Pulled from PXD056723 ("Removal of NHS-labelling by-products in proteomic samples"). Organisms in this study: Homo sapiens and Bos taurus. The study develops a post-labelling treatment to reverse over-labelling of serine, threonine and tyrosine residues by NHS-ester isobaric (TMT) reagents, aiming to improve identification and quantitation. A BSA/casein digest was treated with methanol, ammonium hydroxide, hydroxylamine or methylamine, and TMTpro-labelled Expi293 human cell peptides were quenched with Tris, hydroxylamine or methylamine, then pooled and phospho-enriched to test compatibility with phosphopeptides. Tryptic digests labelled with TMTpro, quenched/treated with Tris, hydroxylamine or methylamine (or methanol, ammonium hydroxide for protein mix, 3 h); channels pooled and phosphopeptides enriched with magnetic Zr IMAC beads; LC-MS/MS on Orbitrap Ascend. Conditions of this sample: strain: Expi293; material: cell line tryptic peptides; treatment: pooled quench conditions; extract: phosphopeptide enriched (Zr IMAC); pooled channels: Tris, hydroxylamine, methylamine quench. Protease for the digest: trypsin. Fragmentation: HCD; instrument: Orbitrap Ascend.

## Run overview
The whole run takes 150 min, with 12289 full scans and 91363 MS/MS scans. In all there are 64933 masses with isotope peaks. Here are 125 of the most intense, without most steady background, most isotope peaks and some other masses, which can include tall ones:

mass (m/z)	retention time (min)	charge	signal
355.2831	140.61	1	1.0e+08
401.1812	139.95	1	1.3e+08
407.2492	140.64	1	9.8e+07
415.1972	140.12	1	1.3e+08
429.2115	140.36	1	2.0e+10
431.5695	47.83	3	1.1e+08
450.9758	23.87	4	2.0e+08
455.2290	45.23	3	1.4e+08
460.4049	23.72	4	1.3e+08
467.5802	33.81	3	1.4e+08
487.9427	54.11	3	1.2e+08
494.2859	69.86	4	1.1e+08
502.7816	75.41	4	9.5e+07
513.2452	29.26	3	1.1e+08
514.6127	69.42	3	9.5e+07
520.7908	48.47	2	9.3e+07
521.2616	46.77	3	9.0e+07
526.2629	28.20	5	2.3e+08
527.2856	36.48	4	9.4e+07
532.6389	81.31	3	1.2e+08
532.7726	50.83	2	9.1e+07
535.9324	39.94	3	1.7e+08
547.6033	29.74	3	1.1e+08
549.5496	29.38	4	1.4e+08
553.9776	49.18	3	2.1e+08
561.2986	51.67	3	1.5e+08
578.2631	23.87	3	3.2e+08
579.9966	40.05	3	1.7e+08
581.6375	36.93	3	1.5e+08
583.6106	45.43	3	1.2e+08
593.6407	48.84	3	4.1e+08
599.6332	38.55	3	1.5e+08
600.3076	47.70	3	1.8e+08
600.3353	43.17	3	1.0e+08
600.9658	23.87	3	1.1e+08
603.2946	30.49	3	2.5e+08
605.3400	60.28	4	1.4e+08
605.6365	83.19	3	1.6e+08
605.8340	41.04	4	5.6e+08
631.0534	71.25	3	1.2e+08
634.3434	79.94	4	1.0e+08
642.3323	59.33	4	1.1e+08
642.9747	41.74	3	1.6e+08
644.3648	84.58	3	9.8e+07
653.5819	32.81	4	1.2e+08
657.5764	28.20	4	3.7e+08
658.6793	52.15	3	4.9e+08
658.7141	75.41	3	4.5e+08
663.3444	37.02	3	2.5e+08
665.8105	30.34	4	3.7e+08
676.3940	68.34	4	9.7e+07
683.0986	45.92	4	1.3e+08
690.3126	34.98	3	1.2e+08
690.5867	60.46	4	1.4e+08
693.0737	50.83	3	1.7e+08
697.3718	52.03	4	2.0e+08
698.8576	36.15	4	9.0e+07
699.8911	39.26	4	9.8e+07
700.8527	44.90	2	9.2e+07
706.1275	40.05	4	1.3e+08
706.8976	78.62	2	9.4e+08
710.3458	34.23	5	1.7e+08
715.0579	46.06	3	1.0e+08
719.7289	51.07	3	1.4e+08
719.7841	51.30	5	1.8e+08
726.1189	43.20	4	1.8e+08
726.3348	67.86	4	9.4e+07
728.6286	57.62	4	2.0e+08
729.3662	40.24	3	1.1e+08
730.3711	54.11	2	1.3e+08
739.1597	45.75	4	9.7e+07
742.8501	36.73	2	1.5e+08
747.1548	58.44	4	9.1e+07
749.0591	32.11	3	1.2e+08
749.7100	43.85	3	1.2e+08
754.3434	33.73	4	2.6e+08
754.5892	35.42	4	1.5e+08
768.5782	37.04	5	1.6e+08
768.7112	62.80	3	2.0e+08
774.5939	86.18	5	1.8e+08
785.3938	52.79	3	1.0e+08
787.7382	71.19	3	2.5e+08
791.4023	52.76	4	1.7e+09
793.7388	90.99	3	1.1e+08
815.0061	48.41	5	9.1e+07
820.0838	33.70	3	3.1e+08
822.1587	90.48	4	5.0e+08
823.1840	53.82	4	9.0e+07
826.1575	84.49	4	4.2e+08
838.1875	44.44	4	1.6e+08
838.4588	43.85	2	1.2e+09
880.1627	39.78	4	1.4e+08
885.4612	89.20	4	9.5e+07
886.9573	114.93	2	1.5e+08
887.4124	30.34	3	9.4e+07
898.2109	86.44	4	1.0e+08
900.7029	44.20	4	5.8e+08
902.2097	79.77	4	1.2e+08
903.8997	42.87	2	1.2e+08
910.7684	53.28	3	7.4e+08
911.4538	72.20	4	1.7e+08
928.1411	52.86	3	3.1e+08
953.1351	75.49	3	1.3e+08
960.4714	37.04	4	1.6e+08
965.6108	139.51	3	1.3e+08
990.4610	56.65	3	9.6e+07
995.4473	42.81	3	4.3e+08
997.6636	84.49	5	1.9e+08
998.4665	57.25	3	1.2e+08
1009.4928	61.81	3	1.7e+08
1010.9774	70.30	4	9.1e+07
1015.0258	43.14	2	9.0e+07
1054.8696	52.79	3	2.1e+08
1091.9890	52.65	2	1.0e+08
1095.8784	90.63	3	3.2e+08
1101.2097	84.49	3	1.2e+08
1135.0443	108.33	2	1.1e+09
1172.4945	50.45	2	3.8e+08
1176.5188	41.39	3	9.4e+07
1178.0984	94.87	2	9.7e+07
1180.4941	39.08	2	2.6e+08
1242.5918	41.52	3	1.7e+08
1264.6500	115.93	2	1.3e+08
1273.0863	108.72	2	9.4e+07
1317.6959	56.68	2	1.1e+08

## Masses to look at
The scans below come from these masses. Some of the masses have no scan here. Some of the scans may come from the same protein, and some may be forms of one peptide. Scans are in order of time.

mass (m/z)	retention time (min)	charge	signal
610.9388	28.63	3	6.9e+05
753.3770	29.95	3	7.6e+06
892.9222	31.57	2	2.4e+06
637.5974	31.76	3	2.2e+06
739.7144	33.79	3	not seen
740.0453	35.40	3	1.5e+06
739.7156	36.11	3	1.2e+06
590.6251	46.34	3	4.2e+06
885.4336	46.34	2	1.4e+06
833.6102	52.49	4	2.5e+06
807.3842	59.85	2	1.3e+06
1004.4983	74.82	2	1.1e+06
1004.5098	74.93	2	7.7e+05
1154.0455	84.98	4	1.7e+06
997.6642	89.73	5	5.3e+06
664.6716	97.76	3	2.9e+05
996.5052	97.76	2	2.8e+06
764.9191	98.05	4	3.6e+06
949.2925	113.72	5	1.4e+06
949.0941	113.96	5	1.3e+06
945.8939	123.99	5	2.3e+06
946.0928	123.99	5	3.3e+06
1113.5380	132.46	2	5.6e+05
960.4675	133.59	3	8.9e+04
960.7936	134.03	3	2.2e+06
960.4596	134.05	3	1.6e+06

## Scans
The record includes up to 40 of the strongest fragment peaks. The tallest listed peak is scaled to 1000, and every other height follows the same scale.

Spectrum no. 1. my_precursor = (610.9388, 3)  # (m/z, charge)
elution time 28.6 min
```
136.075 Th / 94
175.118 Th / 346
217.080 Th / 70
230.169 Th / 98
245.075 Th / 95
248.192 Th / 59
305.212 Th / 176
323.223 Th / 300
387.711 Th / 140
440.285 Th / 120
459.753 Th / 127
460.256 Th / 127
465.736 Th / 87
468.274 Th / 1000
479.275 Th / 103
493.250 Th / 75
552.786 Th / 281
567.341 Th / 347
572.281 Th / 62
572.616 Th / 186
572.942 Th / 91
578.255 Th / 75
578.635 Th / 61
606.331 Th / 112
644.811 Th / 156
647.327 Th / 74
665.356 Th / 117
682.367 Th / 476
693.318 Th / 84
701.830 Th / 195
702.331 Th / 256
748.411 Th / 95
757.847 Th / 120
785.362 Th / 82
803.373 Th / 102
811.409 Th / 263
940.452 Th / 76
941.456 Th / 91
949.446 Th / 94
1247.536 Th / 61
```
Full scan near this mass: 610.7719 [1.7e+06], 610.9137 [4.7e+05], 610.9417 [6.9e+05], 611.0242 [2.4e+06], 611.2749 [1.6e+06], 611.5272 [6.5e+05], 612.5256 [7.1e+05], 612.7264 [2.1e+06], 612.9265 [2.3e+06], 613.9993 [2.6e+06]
Identified fragments: 175.118 (y(1)), 305.212 (tag ion), 465.736 (b(5)++), 479.275 (b(2)), 647.327 (y(5)), 665.356 (b(3)), 803.373 (y(7)-H3PO4)
Call: [+304.2071]-SSWHQSS[+79.9663]FHSTR
Match probability: 55%
Next best: [+304.2071]-SSWHQS[+79.9663]SFHSTR [25%]
Localization is not certain.

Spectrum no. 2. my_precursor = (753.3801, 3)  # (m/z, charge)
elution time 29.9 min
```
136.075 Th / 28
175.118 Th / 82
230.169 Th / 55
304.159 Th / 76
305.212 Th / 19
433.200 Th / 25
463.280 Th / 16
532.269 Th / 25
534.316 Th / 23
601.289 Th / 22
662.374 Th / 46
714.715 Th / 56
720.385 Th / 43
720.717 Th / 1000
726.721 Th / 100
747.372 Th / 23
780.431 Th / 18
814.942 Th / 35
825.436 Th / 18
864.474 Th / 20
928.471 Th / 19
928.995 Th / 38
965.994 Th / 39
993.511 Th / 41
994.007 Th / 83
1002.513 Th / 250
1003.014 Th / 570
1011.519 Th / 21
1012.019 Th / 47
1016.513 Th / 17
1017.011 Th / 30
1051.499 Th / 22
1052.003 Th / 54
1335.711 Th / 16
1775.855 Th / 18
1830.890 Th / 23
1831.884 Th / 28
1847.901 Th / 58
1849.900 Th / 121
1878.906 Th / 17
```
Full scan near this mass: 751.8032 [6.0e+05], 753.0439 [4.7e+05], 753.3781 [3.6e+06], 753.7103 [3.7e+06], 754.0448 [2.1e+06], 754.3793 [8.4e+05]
Identified fragments: 136.075 (imm(Y)), 175.118 (y(1)), 304.159 (y(2)), 305.212 (tag ion), 433.200 (y(3)), 463.280 (b(2)), 532.269 (y(4)), 534.316 (b(3)), 601.289 (y(5)-H3PO4), 662.374 (b(4)), 720.717 (p-H3PO4+++), 747.372 (p-H2O+++), 780.431 (b(9)++), 814.942 (b(10)-H3PO4++), 825.436 (b(5)), 864.474 (b(11)-H3PO4++), 928.995 (b(12)-H3PO4++), 993.511 (b(13)-H3PO4++), 994.007 (b(13)-H3PO4++ isotope), 1335.711 (y(9)-H3PO4)
Call: [+304.2071]-GTAQYSSQK[+304.2071]S[+79.9663]VEER
Match probability: 95%

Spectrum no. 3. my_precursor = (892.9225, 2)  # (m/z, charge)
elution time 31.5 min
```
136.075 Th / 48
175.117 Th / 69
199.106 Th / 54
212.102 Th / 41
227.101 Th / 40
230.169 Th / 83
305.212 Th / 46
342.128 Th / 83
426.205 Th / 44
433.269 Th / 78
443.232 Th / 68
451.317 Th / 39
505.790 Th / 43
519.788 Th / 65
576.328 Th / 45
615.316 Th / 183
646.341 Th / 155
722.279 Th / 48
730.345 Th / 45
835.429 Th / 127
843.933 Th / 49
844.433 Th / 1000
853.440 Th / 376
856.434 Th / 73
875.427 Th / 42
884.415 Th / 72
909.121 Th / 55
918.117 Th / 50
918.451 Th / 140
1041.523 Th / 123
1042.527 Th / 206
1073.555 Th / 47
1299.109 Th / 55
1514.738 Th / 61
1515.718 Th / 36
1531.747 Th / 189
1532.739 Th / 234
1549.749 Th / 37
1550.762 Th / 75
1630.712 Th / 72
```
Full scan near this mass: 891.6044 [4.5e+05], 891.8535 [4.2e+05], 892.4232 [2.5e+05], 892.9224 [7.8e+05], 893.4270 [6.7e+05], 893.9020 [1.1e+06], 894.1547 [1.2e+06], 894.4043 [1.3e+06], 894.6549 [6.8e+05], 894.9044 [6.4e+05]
Identified fragments: 175.117 (y(1)), 199.106 (int(PT)), 212.102 (int(PN)), 305.212 (tag ion), 426.205 (y(4)-NH3), 433.269 (b(1)), 443.232 (y(4)), 615.316 (y(6)), 646.341 (b(4)-H3PO4), 730.345 (y(7)), 843.933 (p-H3PO4++), 844.433 (b(6)-H3PO4), 884.415 (p-NH3++), 1041.523 (y(10))
Call: [+304.2071]-QSGS[+79.9663]PTLDTAPNGR
Match probability: 90%
Next best: [+304.2071]-QS[+79.9663]GSPTLDTAPNGR [10%]
Localization is not certain.

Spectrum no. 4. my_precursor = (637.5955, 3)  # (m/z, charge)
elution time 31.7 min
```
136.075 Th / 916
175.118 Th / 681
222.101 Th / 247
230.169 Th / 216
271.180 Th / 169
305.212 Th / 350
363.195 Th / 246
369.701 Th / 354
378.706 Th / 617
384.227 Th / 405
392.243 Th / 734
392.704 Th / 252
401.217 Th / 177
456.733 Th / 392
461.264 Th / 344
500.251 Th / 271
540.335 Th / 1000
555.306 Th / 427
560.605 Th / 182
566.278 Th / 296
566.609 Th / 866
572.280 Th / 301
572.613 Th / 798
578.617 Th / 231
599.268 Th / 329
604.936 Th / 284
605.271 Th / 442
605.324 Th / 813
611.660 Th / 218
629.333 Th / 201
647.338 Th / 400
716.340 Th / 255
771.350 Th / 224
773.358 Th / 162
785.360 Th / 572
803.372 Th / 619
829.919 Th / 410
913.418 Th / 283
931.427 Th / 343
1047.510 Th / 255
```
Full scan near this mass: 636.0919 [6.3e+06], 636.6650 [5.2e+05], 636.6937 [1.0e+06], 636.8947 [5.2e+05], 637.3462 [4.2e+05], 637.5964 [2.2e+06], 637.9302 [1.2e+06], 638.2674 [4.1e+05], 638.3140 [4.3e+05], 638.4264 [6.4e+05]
Identified fragments: 175.118 (y(1)), 305.212 (tag ion), 363.195 (y(3)), 392.243 (b(1)), 392.704 (b(4)-H3PO4++), 456.733 (b(5)-H3PO4++), 461.264 (b(2)-H3PO4), 500.251 (y(4)), 604.936 (p-H3PO4+++), 605.271 (p-H3PO4+++ isotope), 647.338 (b(3)-H3PO4), 716.340 (y(6)-H3PO4), 803.372 (y(7)-H3PO4), 931.427 (y(8)-H3PO4)
Call: [+304.2071]-SS[+79.9663]WHQSS[+79.9663]FHSTR
Match probability: 95%

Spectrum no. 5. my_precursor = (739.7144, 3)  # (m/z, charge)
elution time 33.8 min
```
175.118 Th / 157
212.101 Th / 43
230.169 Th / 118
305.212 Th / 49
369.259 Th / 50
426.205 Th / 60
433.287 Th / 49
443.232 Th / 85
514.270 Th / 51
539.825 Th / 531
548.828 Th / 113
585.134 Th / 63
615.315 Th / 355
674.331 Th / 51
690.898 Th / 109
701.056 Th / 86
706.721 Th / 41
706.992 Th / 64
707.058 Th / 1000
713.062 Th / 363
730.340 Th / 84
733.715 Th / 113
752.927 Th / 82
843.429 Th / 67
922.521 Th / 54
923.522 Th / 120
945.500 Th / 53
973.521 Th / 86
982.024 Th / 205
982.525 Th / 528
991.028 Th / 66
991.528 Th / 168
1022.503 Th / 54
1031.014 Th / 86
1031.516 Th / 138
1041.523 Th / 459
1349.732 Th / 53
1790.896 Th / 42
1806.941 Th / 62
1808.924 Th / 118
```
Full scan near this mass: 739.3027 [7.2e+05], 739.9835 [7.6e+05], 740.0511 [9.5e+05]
Relative to scan 3, the neutral mass is about 432.29 Da heavier. The peaks in common include scan 3's y(1), y(4), y(6), y(7) and y(10).
Identified fragments: 175.118 (y(1)), 212.101 (int(PN)), 305.212 (tag ion), 369.259 (b(1)++), 426.205 (y(4)-NH3), 433.287 (b(2)++), 443.232 (y(4)), 514.270 (y(5)), 539.825 (b(5)-H3PO4++), 615.315 (y(6)), 707.058 (p-H3PO4+++), 730.340 (y(7)), 733.715 (p-H2O+++), 752.927 (b(9)-H3PO4++), 843.429 (y(8)), 1041.523 (y(10))
Call: [+304.2071]-K[+304.2071]QSGS[+79.9663]PTLDTAPNGR
Match probability: 90%
Next best: [+304.2071]-K[+304.2071]QS[+79.9663]GSPTLDTAPNGR [5%]
Localization is not certain.

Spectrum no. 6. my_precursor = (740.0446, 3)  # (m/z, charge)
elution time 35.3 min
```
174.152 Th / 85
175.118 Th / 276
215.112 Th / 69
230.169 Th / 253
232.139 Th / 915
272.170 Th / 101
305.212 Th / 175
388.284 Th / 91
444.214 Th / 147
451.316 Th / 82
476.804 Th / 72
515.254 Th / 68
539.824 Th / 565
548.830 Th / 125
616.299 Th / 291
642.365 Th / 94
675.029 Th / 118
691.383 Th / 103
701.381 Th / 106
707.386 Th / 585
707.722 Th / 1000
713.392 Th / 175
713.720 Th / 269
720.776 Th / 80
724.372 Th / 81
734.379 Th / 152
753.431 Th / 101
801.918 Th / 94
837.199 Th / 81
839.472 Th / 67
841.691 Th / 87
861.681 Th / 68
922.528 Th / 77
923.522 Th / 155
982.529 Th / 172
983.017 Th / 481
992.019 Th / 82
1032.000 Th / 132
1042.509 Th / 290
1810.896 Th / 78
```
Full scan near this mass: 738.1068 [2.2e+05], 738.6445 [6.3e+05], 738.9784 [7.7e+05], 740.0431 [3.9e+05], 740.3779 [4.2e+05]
Against scan 5, the neutral mass is about 0.99 Da heavier. Shared peaks include that scan's y(1). Shifted by that mass: scan 5's y(4) to 444.214, y(5) to 515.254, y(6) to 616.299.
Identified fragments: 175.118 (y(1)), 215.112 (y(2)-NH3), 232.139 (y(2)), 305.212 (tag ion), 444.214 (y(4)), 476.804 (b(3)++), 515.254 (y(5)), 539.824 (b(5)-H2O++), 548.830 (b(5)++), 616.299 (y(6)), 707.386 (p-H3PO4+++), 707.722 (p-H3PO4+++ isotope), 801.918 (b(9)++)
Call: [+304.2071]-K[+304.2071]QSGSPT[+79.9663]LDTAPN[+0.9840]GR
Match probability: 60%

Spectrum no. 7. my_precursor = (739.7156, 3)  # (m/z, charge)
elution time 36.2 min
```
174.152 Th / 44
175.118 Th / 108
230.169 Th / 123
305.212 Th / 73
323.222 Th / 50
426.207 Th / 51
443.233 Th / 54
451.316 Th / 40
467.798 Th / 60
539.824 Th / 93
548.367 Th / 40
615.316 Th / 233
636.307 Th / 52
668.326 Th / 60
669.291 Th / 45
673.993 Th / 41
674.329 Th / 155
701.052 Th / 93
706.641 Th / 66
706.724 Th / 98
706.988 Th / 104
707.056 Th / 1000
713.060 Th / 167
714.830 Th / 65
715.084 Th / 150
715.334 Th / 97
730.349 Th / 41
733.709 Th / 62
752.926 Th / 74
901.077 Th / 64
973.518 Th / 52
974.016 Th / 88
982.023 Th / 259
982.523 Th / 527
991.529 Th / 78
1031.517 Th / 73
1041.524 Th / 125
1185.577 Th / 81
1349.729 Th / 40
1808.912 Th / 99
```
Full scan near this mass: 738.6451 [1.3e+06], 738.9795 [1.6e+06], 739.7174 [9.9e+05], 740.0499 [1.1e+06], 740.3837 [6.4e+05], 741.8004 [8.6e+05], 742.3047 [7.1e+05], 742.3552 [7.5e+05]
Same precursor as scan 5, but 2 min later. A modification may sit on another residue here, which would move the fragments between the two sites. Shared peaks include that scan's y(1), y(4), y(6), y(7) and y(10).
Identified fragments: 175.118 (y(1)), 305.212 (tag ion), 426.207 (y(4)-NH3), 443.233 (y(4)), 467.798 (b(3)-H3PO4++), 539.824 (b(5)-H3PO4++), 615.316 (y(6)), 707.056 (p-H3PO4+++), 730.349 (y(7)), 733.709 (p-H2O+++), 752.926 (b(9)-H3PO4++), 1041.524 (y(10)), 1185.577 (y(12))
Call: [+304.2071]-K[+304.2071]QS[+79.9663]GSPTLDTAPNGR
Match probability: 90%

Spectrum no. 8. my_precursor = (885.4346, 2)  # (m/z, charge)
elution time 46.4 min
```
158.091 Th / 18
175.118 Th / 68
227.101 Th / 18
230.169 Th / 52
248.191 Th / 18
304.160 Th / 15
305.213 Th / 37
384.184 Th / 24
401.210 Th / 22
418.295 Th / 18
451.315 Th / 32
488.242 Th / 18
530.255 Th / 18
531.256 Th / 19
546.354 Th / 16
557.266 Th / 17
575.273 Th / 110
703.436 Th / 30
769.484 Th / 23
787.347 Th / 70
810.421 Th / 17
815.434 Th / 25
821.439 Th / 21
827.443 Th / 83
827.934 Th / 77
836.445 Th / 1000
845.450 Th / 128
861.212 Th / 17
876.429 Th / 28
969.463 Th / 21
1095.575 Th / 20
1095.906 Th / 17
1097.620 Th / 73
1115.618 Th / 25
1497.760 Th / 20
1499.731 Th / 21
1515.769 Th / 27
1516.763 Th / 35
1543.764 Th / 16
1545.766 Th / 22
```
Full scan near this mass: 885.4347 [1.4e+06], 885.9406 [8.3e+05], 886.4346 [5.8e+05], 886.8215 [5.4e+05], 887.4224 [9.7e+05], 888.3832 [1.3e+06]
Identified fragments: 158.091 (y(1)-NH3), 175.118 (y(1)), 227.101 (int(PE)), 304.160 (y(2)), 305.213 (tag ion), 384.184 (y(3)-NH3), 401.210 (y(3)), 488.242 (y(4)), 557.266 (y(5)-H2O), 575.273 (y(5)), 703.436 (b(3)), 787.347 (y(7)), 836.445 (p-H3PO4++), 876.429 (p-H2O++), 969.463 (y(9)-H3PO4), 1097.620 (b(7)-H3PO4), 1497.760 (b(11)-H3PO4)
Call: [+304.2071]-RLEIS[+79.9663]PDSSPER
Match probability: 98%

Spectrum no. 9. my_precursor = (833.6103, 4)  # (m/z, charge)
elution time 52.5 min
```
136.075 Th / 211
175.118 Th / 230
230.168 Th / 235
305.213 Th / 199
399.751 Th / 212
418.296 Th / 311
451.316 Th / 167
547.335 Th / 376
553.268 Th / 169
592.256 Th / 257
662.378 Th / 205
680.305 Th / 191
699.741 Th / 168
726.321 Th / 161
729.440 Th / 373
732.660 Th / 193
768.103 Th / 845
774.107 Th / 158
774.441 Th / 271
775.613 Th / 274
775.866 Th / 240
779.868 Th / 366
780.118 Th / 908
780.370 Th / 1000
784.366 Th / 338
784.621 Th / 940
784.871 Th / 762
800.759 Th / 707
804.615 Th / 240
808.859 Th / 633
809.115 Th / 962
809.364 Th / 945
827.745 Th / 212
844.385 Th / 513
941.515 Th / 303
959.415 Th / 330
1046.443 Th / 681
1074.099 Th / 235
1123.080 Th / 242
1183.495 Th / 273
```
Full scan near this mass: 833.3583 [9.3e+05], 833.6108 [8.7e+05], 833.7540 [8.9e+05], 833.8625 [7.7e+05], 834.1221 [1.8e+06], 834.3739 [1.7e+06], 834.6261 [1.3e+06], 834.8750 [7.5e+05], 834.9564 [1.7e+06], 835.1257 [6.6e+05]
Identified fragments: 136.075 (imm(Y)), 175.118 (y(1)), 305.213 (tag ion), 418.296 (b(1)), 547.335 (b(2)), 553.268 (y(4)), 592.256 (y(9)++), 729.440 (b(4)-H3PO4), 808.859 (p-H3PO4++++), 809.115 (p-H3PO4++++ isotope), 809.364 (p-H3PO4++++ 2nd isotope), 844.385 (y(6)), 941.515 (b(6)-H3PO4), 959.415 (y(7)), 1046.443 (y(8)), 1183.495 (y(9))
Call: [+304.2071]-LEIS[+79.9663]PDSS[+79.9663]PERAHYTHSDYQYSQR as its M+1 isotope
Match probability: 55%
Next best: [+304.2071]-LEIS[+79.9663]PDS[+79.9663]SPERAHYTHSDYQYSQR as its M+1 isotope [15%]; [+304.2071]-LEIS[+79.9663]PDSSPERAHYT[+79.9663]HSDYQYSQR as its M+1 isotope [10%]; [+304.2071]-LEIS[+79.9663]PDSSPERAHY[+79.9663]THSDYQYSQR as its M+1 isotope [10%]
Localization is not certain.

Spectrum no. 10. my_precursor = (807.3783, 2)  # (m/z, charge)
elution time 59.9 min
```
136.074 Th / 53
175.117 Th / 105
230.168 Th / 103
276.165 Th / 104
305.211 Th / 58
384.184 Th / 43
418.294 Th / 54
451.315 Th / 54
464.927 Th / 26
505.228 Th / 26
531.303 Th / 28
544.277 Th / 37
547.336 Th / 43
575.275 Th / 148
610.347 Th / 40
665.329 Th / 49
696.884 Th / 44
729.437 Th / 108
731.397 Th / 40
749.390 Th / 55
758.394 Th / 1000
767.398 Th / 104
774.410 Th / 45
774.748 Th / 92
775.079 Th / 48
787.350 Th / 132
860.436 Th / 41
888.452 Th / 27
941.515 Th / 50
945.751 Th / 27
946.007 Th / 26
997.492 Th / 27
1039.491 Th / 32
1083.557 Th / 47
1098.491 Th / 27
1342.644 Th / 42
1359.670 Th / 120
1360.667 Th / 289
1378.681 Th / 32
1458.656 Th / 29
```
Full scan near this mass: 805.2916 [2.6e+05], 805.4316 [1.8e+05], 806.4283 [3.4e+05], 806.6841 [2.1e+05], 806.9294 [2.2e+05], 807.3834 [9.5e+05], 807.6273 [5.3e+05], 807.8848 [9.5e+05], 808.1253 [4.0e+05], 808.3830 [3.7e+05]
Compared with scan 8, this peptide measures about 156.11 Da lighter. Shared peaks include that scan's y(1), y(5) and y(7). Shifted by that mass: that scan's b(3) to 547.336 (b(2) here).
Identified fragments: 175.117 (y(1)), 305.211 (tag ion), 384.184 (y(3)-NH3), 418.294 (b(1)), 547.336 (b(2)), 575.275 (y(5)), 729.437 (b(4)-H3PO4), 758.394 (p-H3PO4++), 787.350 (y(7)), 941.515 (b(6)-H3PO4), 1039.491 (b(6)), 1098.491 (y(10)-H3PO4)
Call: [+304.2071]-LEIS[+79.9663]PDSSPER
Match probability: 99%

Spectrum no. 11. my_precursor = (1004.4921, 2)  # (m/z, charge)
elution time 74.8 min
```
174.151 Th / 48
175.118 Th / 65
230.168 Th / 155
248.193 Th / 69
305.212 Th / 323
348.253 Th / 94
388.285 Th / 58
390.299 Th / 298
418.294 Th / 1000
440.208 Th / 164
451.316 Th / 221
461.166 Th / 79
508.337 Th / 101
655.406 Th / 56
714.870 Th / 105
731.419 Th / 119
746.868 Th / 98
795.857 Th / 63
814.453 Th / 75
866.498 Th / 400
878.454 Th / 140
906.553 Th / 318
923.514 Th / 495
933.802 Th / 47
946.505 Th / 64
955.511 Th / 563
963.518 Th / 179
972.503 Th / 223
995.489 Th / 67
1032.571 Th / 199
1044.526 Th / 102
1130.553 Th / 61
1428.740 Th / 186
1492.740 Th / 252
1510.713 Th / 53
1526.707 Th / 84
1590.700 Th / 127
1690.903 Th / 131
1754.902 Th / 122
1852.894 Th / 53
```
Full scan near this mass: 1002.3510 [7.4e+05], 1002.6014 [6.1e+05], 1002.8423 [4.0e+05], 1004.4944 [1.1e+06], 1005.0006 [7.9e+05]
Identified fragments: 305.212 (tag ion), 390.299 (a(1)), 418.294 (b(1)), 451.316 (y(1)), 461.166 (int(PSEM[+15.9949])), 508.337 (y(2)), 655.406 (y(3)), 731.419 (b(4)), 746.868 (y(11)-H3PO4++), 795.857 (y(11)++), 814.453 (b(5)-CH4SO), 866.498 (y(5)), 878.454 (b(5)), 955.511 (p-H3PO4++), 972.503 (p-CH4SO++), 995.489 (p-H2O++), 1032.571 (y(7)-H3PO4), 1044.526 (b(7)-H3PO4), 1130.553 (y(7)), 1492.740 (y(11)-H3PO4), 1526.707 (y(11)-CH4SO), 1590.700 (y(11))
Call: [+304.2071]-IPSEM[+15.9949]PS[+79.9663]PNFGK[+304.2071]
Match probability: 99%

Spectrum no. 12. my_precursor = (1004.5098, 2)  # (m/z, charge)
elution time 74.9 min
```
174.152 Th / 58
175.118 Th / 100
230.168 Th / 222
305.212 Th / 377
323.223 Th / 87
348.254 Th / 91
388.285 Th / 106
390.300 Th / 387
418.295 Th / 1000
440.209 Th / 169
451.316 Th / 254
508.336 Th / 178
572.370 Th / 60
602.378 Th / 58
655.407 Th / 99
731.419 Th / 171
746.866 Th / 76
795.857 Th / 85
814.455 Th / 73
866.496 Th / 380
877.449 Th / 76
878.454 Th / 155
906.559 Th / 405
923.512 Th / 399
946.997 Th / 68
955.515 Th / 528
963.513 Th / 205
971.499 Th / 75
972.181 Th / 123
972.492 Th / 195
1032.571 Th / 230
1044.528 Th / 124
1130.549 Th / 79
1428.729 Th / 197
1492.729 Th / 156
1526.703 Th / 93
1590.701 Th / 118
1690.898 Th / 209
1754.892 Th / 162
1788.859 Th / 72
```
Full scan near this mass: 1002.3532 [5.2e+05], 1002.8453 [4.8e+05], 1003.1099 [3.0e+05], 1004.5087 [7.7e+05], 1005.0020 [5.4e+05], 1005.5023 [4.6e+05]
The same precursor as scan 11 and at about the same time. Recurring here: that scan's b(5), y(1), y(2), y(3), y(5), y(7), y(11) and y(11)++.
Identified fragments: 305.212 (tag ion), 390.300 (a(1)), 418.295 (b(1)), 451.316 (y(1)), 508.336 (y(2)), 602.378 (b(3)), 655.407 (y(3)), 731.419 (b(4)), 746.866 (y(11)-H3PO4++), 795.857 (y(11)++), 814.455 (b(5)-CH4SO), 866.496 (y(5)), 878.454 (b(5)), 955.515 (p-H3PO4++), 1032.571 (y(7)-H3PO4), 1044.528 (b(7)-H3PO4), 1130.549 (y(7)), 1492.729 (y(11)-H3PO4), 1526.703 (y(11)-CH4SO), 1590.701 (y(11))
Call: [+304.2071]-IPSEM[+15.9949]PS[+79.9663]PNFGK[+304.2071]
Match probability: 99%

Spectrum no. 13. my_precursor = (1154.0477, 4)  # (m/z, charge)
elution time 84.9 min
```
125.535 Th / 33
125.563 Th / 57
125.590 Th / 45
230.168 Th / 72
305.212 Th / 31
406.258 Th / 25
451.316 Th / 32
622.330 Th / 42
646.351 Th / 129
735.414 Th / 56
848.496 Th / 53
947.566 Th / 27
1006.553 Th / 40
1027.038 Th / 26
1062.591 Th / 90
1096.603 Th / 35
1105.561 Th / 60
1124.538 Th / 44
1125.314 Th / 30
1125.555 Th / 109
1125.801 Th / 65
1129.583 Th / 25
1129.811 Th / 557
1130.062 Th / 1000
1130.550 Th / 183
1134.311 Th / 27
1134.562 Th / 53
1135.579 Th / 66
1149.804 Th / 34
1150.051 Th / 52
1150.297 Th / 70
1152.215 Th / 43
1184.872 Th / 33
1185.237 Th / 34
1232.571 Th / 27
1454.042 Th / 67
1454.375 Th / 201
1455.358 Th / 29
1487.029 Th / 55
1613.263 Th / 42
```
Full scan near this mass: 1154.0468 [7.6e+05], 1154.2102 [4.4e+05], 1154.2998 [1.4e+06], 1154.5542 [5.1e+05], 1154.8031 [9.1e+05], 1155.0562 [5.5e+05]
Identified fragments: 305.212 (tag ion), 406.258 (b(1)), 451.316 (y(1)), 622.330 (b(3)), 646.351 (y(8)++), 735.414 (b(4)), 848.496 (b(5)), 947.566 (b(6)), 1006.553 (y(6)), 1027.038 (b(13)++), 1062.591 (b(7)), 1149.804 (p-NH3++++), 1150.051 (p-NH3++++ isotope), 1150.297 (p-NH3++++ 2nd isotope)
Call: [+304.2071]-TSELIVDGQEEK[+304.2071]DTDVEEGS[+79.9663]EVEDERPAWNSK[+304.2071]
Match probability: 65%
Next best: [+304.2071]-TSELIVDGQEEK[+304.2071]DT[+79.9663]DVEEGSEVEDERPAWNSK[+304.2071] [20%]
Localization is not certain.

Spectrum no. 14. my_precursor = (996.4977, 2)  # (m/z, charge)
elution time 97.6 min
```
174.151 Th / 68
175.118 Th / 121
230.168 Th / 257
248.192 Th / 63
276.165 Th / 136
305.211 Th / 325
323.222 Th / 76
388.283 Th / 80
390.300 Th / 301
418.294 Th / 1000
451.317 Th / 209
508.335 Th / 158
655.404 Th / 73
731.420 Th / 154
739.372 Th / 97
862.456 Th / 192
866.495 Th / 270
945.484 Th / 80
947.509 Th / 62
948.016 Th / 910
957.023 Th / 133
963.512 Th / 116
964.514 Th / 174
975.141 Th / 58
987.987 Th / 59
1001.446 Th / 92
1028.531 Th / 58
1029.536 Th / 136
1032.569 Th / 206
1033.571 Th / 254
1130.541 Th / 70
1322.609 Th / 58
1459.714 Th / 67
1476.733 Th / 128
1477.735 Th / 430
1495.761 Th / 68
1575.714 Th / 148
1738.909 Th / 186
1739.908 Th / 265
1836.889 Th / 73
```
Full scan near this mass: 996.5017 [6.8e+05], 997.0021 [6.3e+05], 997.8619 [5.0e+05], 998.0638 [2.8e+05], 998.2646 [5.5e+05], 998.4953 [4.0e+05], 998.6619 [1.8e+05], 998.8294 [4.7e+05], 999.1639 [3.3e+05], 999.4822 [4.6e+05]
Relative to scan 11, the neutral mass is about 15.99 Da lighter. Recurring here: scan 11's b(1), b(4), y(1), y(2), y(3), y(5) and y(7). Shifted by that mass: that scan's b(5) to 862.456.
Identified fragments: 305.211 (tag ion), 390.300 (a(1)), 418.294 (b(1)), 451.317 (y(1)), 508.335 (y(2)), 655.404 (y(3)), 731.420 (b(4)), 862.456 (b(5)), 866.495 (y(5)), 947.509 (p-H3PO4++), 987.987 (p-NH3++), 1028.531 (b(7)-H3PO4), 1032.569 (y(7)-H3PO4), 1033.571 (y(7)-H3PO4 isotope), 1130.541 (y(7)), 1476.733 (y(11)-H3PO4)
Call: [+304.2071]-IPSEMPS[+79.9663]PNFGK[+304.2071]
Match probability: 99%

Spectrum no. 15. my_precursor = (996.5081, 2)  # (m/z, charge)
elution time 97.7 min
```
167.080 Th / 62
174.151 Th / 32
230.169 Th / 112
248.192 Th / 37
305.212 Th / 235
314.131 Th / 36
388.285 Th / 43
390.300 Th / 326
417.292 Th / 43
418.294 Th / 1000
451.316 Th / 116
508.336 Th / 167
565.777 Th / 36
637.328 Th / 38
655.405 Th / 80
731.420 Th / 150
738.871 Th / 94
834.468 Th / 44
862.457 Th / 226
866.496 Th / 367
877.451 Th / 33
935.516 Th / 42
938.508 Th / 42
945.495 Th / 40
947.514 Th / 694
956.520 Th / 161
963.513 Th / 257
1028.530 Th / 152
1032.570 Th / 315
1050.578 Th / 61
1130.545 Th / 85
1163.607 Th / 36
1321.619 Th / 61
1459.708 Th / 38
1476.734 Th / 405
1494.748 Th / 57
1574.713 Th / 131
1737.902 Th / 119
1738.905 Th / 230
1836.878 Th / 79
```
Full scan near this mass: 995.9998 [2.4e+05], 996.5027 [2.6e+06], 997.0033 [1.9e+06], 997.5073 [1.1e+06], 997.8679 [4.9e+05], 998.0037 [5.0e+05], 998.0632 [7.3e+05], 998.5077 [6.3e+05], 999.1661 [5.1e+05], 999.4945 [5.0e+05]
Same precursor as scan 14 and at about the same time. Shared peaks include scan 14's b(1), b(4), b(5), y(1), y(2), y(3), y(5) and y(7).
Identified fragments: 305.212 (tag ion), 314.131 (int(PSE)), 390.300 (a(1)), 418.294 (b(1)), 451.316 (y(1)), 508.336 (y(2)), 565.777 (y(7)++), 655.405 (y(3)), 731.420 (b(4)), 738.871 (y(11)-H3PO4++), 834.468 (a(5)), 862.457 (b(5)), 866.496 (y(5)), 935.516 (y(6)-H3PO4), 947.514 (p-H3PO4++), 1028.530 (b(7)-H3PO4), 1032.570 (y(7)-H3PO4), 1130.545 (y(7)), 1163.607 (y(8)-H3PO4), 1476.734 (y(11)-H3PO4), 1574.713 (y(11))
Call: [+304.2071]-IPSEMPS[+79.9663]PNFGK[+304.2071]
Match probability: 99%

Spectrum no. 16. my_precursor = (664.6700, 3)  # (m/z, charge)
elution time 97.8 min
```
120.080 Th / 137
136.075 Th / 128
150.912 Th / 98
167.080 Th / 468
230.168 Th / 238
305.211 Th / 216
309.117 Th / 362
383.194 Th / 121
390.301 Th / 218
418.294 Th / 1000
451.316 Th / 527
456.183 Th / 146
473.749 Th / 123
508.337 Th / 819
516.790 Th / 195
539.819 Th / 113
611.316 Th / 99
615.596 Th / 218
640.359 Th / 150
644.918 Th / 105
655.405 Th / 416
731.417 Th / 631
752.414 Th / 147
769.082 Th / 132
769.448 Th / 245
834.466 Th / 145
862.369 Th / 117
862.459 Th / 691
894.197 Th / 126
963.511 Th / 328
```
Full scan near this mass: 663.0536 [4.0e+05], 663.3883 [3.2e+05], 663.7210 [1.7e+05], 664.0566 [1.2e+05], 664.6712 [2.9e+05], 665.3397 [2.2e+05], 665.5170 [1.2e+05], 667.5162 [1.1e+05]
The same neutral mass as scan 14, at another charge and at about the same time. Recurring here: scan 14's b(1), b(4), b(5), y(1), y(2) and y(3).
Identified fragments: 120.080 (imm(F)), 305.211 (tag ion), 390.301 (a(1)), 418.294 (b(1)), 451.316 (y(1)), 508.337 (y(2)), 516.790 (y(7)-H3PO4++), 655.405 (y(3)), 731.417 (b(4)), 752.414 (y(4)-NH3), 769.448 (y(4)), 834.466 (a(5)), 862.459 (b(5))
Call: [+304.2071]-IPSEMPS[+79.9663]PNFGK[+304.2071]
Match probability: 99%

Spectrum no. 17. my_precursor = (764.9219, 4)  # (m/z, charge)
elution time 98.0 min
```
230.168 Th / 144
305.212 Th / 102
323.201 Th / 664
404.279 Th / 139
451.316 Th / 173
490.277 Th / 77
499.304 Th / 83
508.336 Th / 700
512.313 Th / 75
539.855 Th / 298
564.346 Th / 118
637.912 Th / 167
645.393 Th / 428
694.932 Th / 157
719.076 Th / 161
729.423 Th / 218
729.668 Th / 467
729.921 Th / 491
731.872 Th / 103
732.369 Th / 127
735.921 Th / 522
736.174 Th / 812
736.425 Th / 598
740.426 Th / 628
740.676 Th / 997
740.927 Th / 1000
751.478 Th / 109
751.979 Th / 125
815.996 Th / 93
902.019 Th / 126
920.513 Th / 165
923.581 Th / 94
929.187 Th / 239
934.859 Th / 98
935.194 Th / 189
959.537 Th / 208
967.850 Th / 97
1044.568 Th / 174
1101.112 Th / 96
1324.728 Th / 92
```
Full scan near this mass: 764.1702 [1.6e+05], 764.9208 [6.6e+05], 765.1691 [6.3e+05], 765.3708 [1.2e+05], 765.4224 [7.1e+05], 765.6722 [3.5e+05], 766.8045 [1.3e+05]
Identified fragments: 305.212 (tag ion), 323.201 (y(3)++), 404.279 (b(1)), 451.316 (y(1)), 508.336 (y(2)), 539.855 (b(4)++), 637.912 (b(6)++), 645.393 (y(3)), 694.932 (b(7)++), 740.426 (p-H3PO4++++), 740.676 (p-H3PO4++++ isotope), 740.927 (p-H3PO4++++ 2nd isotope), 751.478 (b(8)++), 751.979 (b(8)++ isotope), 815.996 (b(9)++), 902.019 (b(11)++), 959.537 (b(12)++), 1044.568 (b(14)-H3PO4++), 1101.112 (b(15)-H3PO4++)
Call: [+304.2071]-VLK[+304.2071]EPVNLEGDDTS[+79.9663]LIHGK[+304.2071]
Match probability: 80%
Next best: [+304.2071]-VLK[+304.2071]EPVNLEGDDT[+79.9663]SLIHGK[+304.2071] [20%]
Localization is not certain.

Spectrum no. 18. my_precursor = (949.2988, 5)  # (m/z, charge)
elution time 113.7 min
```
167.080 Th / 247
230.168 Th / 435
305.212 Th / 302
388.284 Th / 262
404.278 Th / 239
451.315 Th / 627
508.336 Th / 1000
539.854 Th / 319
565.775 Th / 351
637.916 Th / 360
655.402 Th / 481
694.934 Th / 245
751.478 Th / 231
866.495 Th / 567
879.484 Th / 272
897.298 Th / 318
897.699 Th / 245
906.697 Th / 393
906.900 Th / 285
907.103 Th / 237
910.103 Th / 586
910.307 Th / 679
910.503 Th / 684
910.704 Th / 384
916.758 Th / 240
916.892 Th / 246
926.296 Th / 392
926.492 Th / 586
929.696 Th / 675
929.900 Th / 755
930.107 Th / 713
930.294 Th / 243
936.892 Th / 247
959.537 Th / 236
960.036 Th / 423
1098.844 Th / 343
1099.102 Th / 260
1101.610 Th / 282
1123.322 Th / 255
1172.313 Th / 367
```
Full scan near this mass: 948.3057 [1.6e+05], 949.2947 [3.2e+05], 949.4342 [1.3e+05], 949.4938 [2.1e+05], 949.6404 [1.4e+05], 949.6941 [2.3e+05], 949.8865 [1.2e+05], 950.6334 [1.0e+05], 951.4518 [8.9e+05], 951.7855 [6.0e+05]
Identified fragments: 305.212 (tag ion), 404.278 (b(1)), 451.315 (y(1)), 508.336 (y(2)), 539.854 (b(4)++), 565.775 (y(7)++), 637.916 (b(6)++), 655.402 (y(3)), 694.934 (b(7)++), 751.478 (b(8)++), 866.495 (y(5)), 959.537 (b(12)++), 960.036 (b(12)++ isotope), 1101.610 (b(15)-NH3++)
Call: [+304.2071]-VLK[+304.2071]EPVNLEGDDTSLIHGK[+304.2071]IPS[+79.9663]EM[+15.9949]PS[+79.9663]PNFGK[+304.2071] as its M+1 isotope
Match probability: 45%
Next best: [+304.2071]-VLK[+304.2071]EPVNLEGDDTS[+79.9663]LIHGK[+304.2071]IPSEM[+15.9949]PS[+79.9663]PNFGK[+304.2071] as its M+1 isotope [25%]; [+304.2071]-VLK[+304.2071]EPVNLEGDDT[+79.9663]SLIHGK[+304.2071]IPSEM[+15.9949]PS[+79.9663]PNFGK[+304.2071] as its M+1 isotope [10%]
Localization is not certain.

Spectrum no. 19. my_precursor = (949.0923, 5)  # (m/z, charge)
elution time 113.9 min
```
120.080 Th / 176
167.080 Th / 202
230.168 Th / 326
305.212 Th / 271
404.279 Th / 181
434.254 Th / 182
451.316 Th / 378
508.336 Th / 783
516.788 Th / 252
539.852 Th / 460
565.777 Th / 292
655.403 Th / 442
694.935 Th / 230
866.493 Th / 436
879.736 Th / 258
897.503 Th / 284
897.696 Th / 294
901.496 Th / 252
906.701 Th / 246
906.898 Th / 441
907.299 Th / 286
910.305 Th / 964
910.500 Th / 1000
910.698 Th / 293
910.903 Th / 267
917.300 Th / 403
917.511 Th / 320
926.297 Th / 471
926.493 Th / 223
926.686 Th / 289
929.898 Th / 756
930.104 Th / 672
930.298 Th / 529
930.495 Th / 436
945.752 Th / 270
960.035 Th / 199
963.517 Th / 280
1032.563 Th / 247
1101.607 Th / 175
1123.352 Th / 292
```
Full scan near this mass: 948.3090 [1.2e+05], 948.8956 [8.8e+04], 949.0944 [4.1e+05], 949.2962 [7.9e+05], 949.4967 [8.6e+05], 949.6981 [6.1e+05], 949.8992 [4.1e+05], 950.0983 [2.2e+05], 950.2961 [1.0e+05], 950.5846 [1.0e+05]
Identified fragments: 120.080 (imm(F)), 305.212 (tag ion), 404.279 (b(1)), 451.316 (y(1)), 508.336 (y(2)), 516.788 (y(7)-H3PO4++), 539.852 (b(4)++), 565.777 (y(7)++), 655.403 (y(3)), 694.935 (b(7)++), 866.493 (y(5)), 1032.563 (y(7)-H3PO4), 1101.607 (b(15)-NH3++)
Call: [+304.2071]-VLK[+304.2071]EPVNLEGDDTSLIHGK[+304.2071]IPS[+79.9663]EM[+15.9949]PS[+79.9663]PNFGK[+304.2071]
Match probability: 40%
Next best: [+304.2071]-VLK[+304.2071]EPVNLEGDDTS[+79.9663]LIHGK[+304.2071]IPSEM[+15.9949]PS[+79.9663]PNFGK[+304.2071] [35%]; [+304.2071]-VLK[+304.2071]EPVNLEGDDT[+79.9663]SLIHGK[+304.2071]IPSEM[+15.9949]PS[+79.9663]PNFGK[+304.2071] [15%]
Localization is not certain.

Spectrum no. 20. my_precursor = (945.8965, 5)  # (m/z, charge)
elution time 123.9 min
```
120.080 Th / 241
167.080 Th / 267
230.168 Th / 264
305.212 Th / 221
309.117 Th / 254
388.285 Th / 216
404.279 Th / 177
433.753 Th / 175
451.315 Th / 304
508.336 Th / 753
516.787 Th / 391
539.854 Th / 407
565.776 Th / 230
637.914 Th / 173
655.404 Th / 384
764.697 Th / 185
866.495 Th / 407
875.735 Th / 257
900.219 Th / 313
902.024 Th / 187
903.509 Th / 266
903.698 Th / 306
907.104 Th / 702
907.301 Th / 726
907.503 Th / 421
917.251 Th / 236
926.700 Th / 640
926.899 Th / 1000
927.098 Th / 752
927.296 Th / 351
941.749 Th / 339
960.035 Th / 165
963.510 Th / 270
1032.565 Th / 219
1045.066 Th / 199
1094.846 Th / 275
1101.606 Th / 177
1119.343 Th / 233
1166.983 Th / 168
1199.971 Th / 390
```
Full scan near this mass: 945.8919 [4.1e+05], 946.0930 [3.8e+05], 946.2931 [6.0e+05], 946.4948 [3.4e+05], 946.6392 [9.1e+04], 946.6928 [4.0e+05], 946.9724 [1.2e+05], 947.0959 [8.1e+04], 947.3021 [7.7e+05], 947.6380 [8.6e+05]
Identified fragments: 120.080 (imm(F)), 305.212 (tag ion), 404.279 (b(1)), 433.753 (y(5)++), 451.315 (y(1)), 508.336 (y(2)), 516.787 (y(7)-H3PO4++), 539.854 (b(4)++), 565.776 (y(7)++), 637.914 (b(6)++), 655.404 (y(3)), 866.495 (y(5)), 902.024 (b(11)++), 1032.565 (y(7)-H3PO4), 1045.066 (b(14)-NH3++), 1101.606 (b(15)-NH3++)
Call: [+304.2071]-VLK[+304.2071]EPVNLEGDDTSLIHGK[+304.2071]IPS[+79.9663]EMPS[+79.9663]PNFGK[+304.2071]
Match probability: 40%
Next best: [+304.2071]-VLK[+304.2071]EPVNLEGDDTS[+79.9663]LIHGK[+304.2071]IPSEMPS[+79.9663]PNFGK[+304.2071] [35%]; [+304.2071]-VLK[+304.2071]EPVNLEGDDT[+79.9663]SLIHGK[+304.2071]IPSEMPS[+79.9663]PNFGK[+304.2071] [10%]
Localization is not certain.

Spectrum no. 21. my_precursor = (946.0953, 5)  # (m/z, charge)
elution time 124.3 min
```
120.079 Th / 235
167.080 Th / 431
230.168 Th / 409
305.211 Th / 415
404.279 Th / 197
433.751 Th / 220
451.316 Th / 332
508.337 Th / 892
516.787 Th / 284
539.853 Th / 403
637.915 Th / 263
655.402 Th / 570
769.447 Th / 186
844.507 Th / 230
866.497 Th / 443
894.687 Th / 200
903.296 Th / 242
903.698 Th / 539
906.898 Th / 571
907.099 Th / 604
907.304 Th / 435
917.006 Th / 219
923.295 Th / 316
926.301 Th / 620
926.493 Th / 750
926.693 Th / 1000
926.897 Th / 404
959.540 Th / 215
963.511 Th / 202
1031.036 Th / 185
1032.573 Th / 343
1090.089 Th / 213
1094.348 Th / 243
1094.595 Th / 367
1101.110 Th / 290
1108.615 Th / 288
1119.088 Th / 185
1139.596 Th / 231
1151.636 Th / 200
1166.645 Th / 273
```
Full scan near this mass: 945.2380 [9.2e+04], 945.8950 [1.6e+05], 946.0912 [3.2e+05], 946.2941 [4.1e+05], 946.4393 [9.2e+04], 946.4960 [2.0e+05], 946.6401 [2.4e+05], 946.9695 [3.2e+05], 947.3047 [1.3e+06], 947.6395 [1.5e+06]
Identified fragments: 120.079 (imm(F)), 305.211 (tag ion), 404.279 (b(1)), 433.751 (y(5)++), 451.316 (y(1)), 508.337 (y(2)), 516.787 (y(7)-H3PO4++), 539.853 (b(4)++), 637.915 (b(6)++), 655.402 (y(3)), 769.447 (y(4)), 844.507 (b(10)++), 866.497 (y(5)), 926.301 (p-H3PO4^5), 959.540 (b(12)++), 1032.573 (y(7)-H3PO4), 1101.110 (b(15)-H3PO4++)
Call: [+304.2071]-VLK[+304.2071]EPVNLEGDDTS[+79.9663]LIHGK[+304.2071]IPSEMPS[+79.9663]PNFGK[+304.2071] as its M+1 isotope
Match probability: 35%
Next best: [+304.2071]-VLK[+304.2071]EPVNLEGDDTSLIHGK[+304.2071]IPS[+79.9663]EMPS[+79.9663]PNFGK[+304.2071] as its M+1 isotope [30%]; [+304.2071]-VLK[+304.2071]EPVNLEGDDT[+79.9663]SLIHGK[+304.2071]IPSEMPS[+79.9663]PNFGK[+304.2071] as its M+1 isotope [20%]
Localization is not certain.

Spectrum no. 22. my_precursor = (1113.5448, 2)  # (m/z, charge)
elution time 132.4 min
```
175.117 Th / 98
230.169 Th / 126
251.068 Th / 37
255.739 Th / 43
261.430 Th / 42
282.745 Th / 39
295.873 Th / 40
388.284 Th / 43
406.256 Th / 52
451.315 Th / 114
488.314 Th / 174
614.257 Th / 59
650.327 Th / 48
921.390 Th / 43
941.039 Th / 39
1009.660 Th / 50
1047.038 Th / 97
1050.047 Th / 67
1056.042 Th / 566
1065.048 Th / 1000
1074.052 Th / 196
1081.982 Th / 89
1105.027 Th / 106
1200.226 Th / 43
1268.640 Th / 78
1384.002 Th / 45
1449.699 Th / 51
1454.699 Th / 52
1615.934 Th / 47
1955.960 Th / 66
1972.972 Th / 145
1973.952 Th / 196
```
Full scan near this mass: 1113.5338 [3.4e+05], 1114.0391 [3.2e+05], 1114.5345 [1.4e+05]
Identified fragments: no assignments
Call: no peptide assigned

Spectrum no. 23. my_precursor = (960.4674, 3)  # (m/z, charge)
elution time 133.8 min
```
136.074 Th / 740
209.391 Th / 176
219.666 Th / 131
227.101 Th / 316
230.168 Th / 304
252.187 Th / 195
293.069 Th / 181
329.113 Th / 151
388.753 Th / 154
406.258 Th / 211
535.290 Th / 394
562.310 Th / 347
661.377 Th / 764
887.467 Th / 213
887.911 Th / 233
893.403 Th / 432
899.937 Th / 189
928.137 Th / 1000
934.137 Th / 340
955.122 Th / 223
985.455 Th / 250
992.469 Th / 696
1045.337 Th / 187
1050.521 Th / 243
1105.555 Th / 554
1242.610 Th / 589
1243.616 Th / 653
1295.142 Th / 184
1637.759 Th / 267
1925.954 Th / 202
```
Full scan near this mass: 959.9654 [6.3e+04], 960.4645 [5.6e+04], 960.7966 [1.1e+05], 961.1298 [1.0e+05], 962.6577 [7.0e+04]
Identified fragments: 136.074 (imm(Y)), 227.101 (int(PE)), 406.258 (b(1)), 535.290 (y(5)), 562.310 (b(3)-H3PO4), 661.377 (b(4)-H3PO4), 887.467 (b(6)-H3PO4), 887.911 (b(12)++), 893.403 (y(8)), 985.455 (b(6)), 992.469 (y(9)), 1050.521 (b(7)-H3PO4), 1105.555 (y(10)), 1242.610 (y(11)), 1243.616 (y(11) isotope), 1637.759 (b(11))
Call: [+304.2071]-TSS[+79.9663]VPEYVYNLHLVENDFVGGR
Match probability: 60%
Next best: [+304.2071]-TS[+79.9663]SVPEYVYNLHLVENDFVGGR [30%]
Localization is not certain.

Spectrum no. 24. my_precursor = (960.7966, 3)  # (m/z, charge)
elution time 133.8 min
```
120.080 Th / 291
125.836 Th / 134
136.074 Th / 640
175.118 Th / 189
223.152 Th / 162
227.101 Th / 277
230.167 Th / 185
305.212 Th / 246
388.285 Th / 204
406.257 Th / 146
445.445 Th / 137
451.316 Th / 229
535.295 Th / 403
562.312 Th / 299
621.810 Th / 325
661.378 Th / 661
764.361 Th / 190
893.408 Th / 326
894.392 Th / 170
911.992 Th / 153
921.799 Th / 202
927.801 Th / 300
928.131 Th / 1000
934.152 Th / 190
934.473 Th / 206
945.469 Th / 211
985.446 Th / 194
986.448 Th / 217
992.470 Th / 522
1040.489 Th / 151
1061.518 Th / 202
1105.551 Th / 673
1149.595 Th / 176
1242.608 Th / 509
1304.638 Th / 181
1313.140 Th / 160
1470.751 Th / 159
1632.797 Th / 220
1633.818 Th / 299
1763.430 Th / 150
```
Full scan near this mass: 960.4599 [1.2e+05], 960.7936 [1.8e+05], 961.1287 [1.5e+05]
Identified fragments: 120.080 (imm(F)), 136.074 (imm(Y)), 175.118 (y(1)), 227.101 (int(PE)), 305.212 (tag ion), 406.257 (b(1)), 535.295 (y(5)), 562.312 (b(3)-H3PO4), 621.810 (y(11)++), 661.378 (b(4)-H3PO4), 764.361 (y(7)), 893.408 (y(8)), 927.801 (p-H3PO4+++), 928.131 (p-H3PO4+++ isotope), 985.446 (b(6)), 986.448 (b(6) isotope), 992.470 (y(9)), 1105.551 (y(10)), 1149.595 (b(8)-H3PO4), 1242.608 (y(11)), 1632.797 (y(14))
Call: [+304.2071]-TSS[+79.9663]VPEYVYNLHLVENDFVGGR as its M+1 isotope
Match probability: 65%
Next best: [+304.2071]-TS[+79.9663]SVPEYVYNLHLVENDFVGGR as its M+1 isotope [30%]
Localization is not certain.

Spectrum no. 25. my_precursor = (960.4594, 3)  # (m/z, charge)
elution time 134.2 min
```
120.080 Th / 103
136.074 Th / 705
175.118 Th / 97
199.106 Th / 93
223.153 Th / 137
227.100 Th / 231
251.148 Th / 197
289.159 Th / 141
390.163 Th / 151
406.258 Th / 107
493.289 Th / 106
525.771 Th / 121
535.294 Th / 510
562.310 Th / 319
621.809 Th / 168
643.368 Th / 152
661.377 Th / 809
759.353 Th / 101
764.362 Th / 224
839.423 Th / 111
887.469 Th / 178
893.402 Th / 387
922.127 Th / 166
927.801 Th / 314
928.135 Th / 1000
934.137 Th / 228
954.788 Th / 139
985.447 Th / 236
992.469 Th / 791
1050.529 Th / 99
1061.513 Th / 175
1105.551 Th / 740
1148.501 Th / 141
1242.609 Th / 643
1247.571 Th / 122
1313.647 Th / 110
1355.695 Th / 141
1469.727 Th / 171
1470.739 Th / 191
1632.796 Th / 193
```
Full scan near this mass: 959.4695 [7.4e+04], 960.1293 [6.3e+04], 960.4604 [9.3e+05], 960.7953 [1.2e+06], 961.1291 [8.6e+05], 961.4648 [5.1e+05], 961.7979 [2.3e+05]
Identified fragments: 120.080 (imm(F)), 136.074 (imm(Y)), 175.118 (y(1)), 199.106 (int(PE-CO)), 223.153 (int(LH-CO)), 227.100 (int(PE)), 251.148 (int(LH)), 289.159 (y(3)), 390.163 (int(PEY)), 406.258 (b(1)), 493.289 (b(2)), 535.294 (y(5)), 562.310 (b(3)-H3PO4), 621.809 (y(11)++), 661.377 (b(4)-H3PO4), 759.353 (b(4)), 764.362 (y(7)), 887.469 (b(6)-H3PO4), 893.402 (y(8)), 927.801 (p-H3PO4+++), 928.135 (p-H3PO4+++ isotope), 954.788 (p-NH3+++), 985.447 (b(6)), 992.469 (y(9)), 1050.529 (b(7)-H3PO4), 1105.551 (y(10)), 1148.501 (b(7)), 1242.609 (y(11)), 1247.571 (b(8)), 1355.695 (y(12)), 1469.727 (y(13)), 1470.739 (y(13) isotope), 1632.796 (y(14))
Call: [+304.2071]-TSS[+79.9663]VPEYVYNLHLVENDFVGGR
Match probability: 95%

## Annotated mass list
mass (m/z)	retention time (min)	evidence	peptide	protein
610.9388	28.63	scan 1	[+304.2071]-SSWHQSS[+79.9663]FHSTR (uncertain)	PKP2, if the peptide is right
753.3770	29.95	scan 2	[+304.2071]-GTAQYSSQK[+304.2071]S[+79.9663]VEER	PKP2
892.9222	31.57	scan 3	[+304.2071]-QSGS[+79.9663]PTLDTAPNGR (site uncertain)	SLC6A15
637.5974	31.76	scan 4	[+304.2071]-SS[+79.9663]WHQSS[+79.9663]FHSTR	PKP2
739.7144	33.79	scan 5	[+304.2071]-K[+304.2071]QSGS[+79.9663]PTLDTAPNGR (site uncertain)	SLC6A15
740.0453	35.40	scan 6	[+304.2071]-K[+304.2071]QSGSPT[+79.9663]LDTAPN[+0.9840]GR (uncertain)	SLC6A15, if the peptide is right
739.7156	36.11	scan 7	[+304.2071]-K[+304.2071]QS[+79.9663]GSPTLDTAPNGR	SLC6A15
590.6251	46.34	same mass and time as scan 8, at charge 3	[+304.2071]-RLEIS[+79.9663]PDSSPER	PKP2
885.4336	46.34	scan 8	[+304.2071]-RLEIS[+79.9663]PDSSPER	PKP2
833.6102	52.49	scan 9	[+304.2071]-LEIS[+79.9663]PDSS[+79.9663]PERAHYTHSDYQYSQR as its M+1 isotope (site uncertain)	PKP2
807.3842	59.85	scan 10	[+304.2071]-LEIS[+79.9663]PDSSPER	PKP2
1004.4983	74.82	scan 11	[+304.2071]-IPSEM[+15.9949]PS[+79.9663]PNFGK[+304.2071]	SLC6A15
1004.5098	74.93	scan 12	[+304.2071]-IPSEM[+15.9949]PS[+79.9663]PNFGK[+304.2071]	SLC6A15
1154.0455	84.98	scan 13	[+304.2071]-TSELIVDGQEEK[+304.2071]DTDVEEGS[+79.9663]EVEDERPAWNSK[+304.2071] (site uncertain)	SLC6A15
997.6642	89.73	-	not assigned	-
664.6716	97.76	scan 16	[+304.2071]-IPSEMPS[+79.9663]PNFGK[+304.2071]	SLC6A15
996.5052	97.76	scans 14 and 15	[+304.2071]-IPSEMPS[+79.9663]PNFGK[+304.2071]	SLC6A15
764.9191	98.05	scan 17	[+304.2071]-VLK[+304.2071]EPVNLEGDDTS[+79.9663]LIHGK[+304.2071] (site uncertain)	SLC6A15
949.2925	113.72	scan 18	[+304.2071]-VLK[+304.2071]EPVNLEGDDTSLIHGK[+304.2071]IPS[+79.9663]EM[+15.9949]PS[+79.9663]PNFGK[+304.2071] as its M+1 isotope (site uncertain)	SLC6A15
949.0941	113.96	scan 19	[+304.2071]-VLK[+304.2071]EPVNLEGDDTSLIHGK[+304.2071]IPS[+79.9663]EM[+15.9949]PS[+79.9663]PNFGK[+304.2071] (site uncertain)	SLC6A15
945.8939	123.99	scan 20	[+304.2071]-VLK[+304.2071]EPVNLEGDDTSLIHGK[+304.2071]IPS[+79.9663]EMPS[+79.9663]PNFGK[+304.2071] (site uncertain)	SLC6A15
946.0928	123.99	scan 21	[+304.2071]-VLK[+304.2071]EPVNLEGDDTS[+79.9663]LIHGK[+304.2071]IPSEMPS[+79.9663]PNFGK[+304.2071] as its M+1 isotope (site uncertain)	SLC6A15
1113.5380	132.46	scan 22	not assigned	-
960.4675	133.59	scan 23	[+304.2071]-TSS[+79.9663]VPEYVYNLHLVENDFVGGR (site uncertain)	PKP2
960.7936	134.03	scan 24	[+304.2071]-TSS[+79.9663]VPEYVYNLHLVENDFVGGR as its M+1 isotope (site uncertain)	PKP2
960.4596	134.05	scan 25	[+304.2071]-TSS[+79.9663]VPEYVYNLHLVENDFVGGR	PKP2

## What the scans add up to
- Scans 2, 4, 8, 9, 10, 23, 24 and 25: 6 peptides of Plakophilin-2 (PKP2, Q99959). These scans cover residues 80-101, 126-139, 147-171 and 288-299 of its 881 residues. Scan 1 may belong here too.
- Scans 3, 5, 7, 11, 12, 13, 14, 15, 16, 17, 18, 19, 20 and 21: 6 peptides of Sodium-dependent neutral amino acid transporter B(0)AT2 (SLC6A15, Q9H2J7). These scans cover residues 36-67, 662-692 and 697-711 of its 730 residues. Scan 6 may belong here too.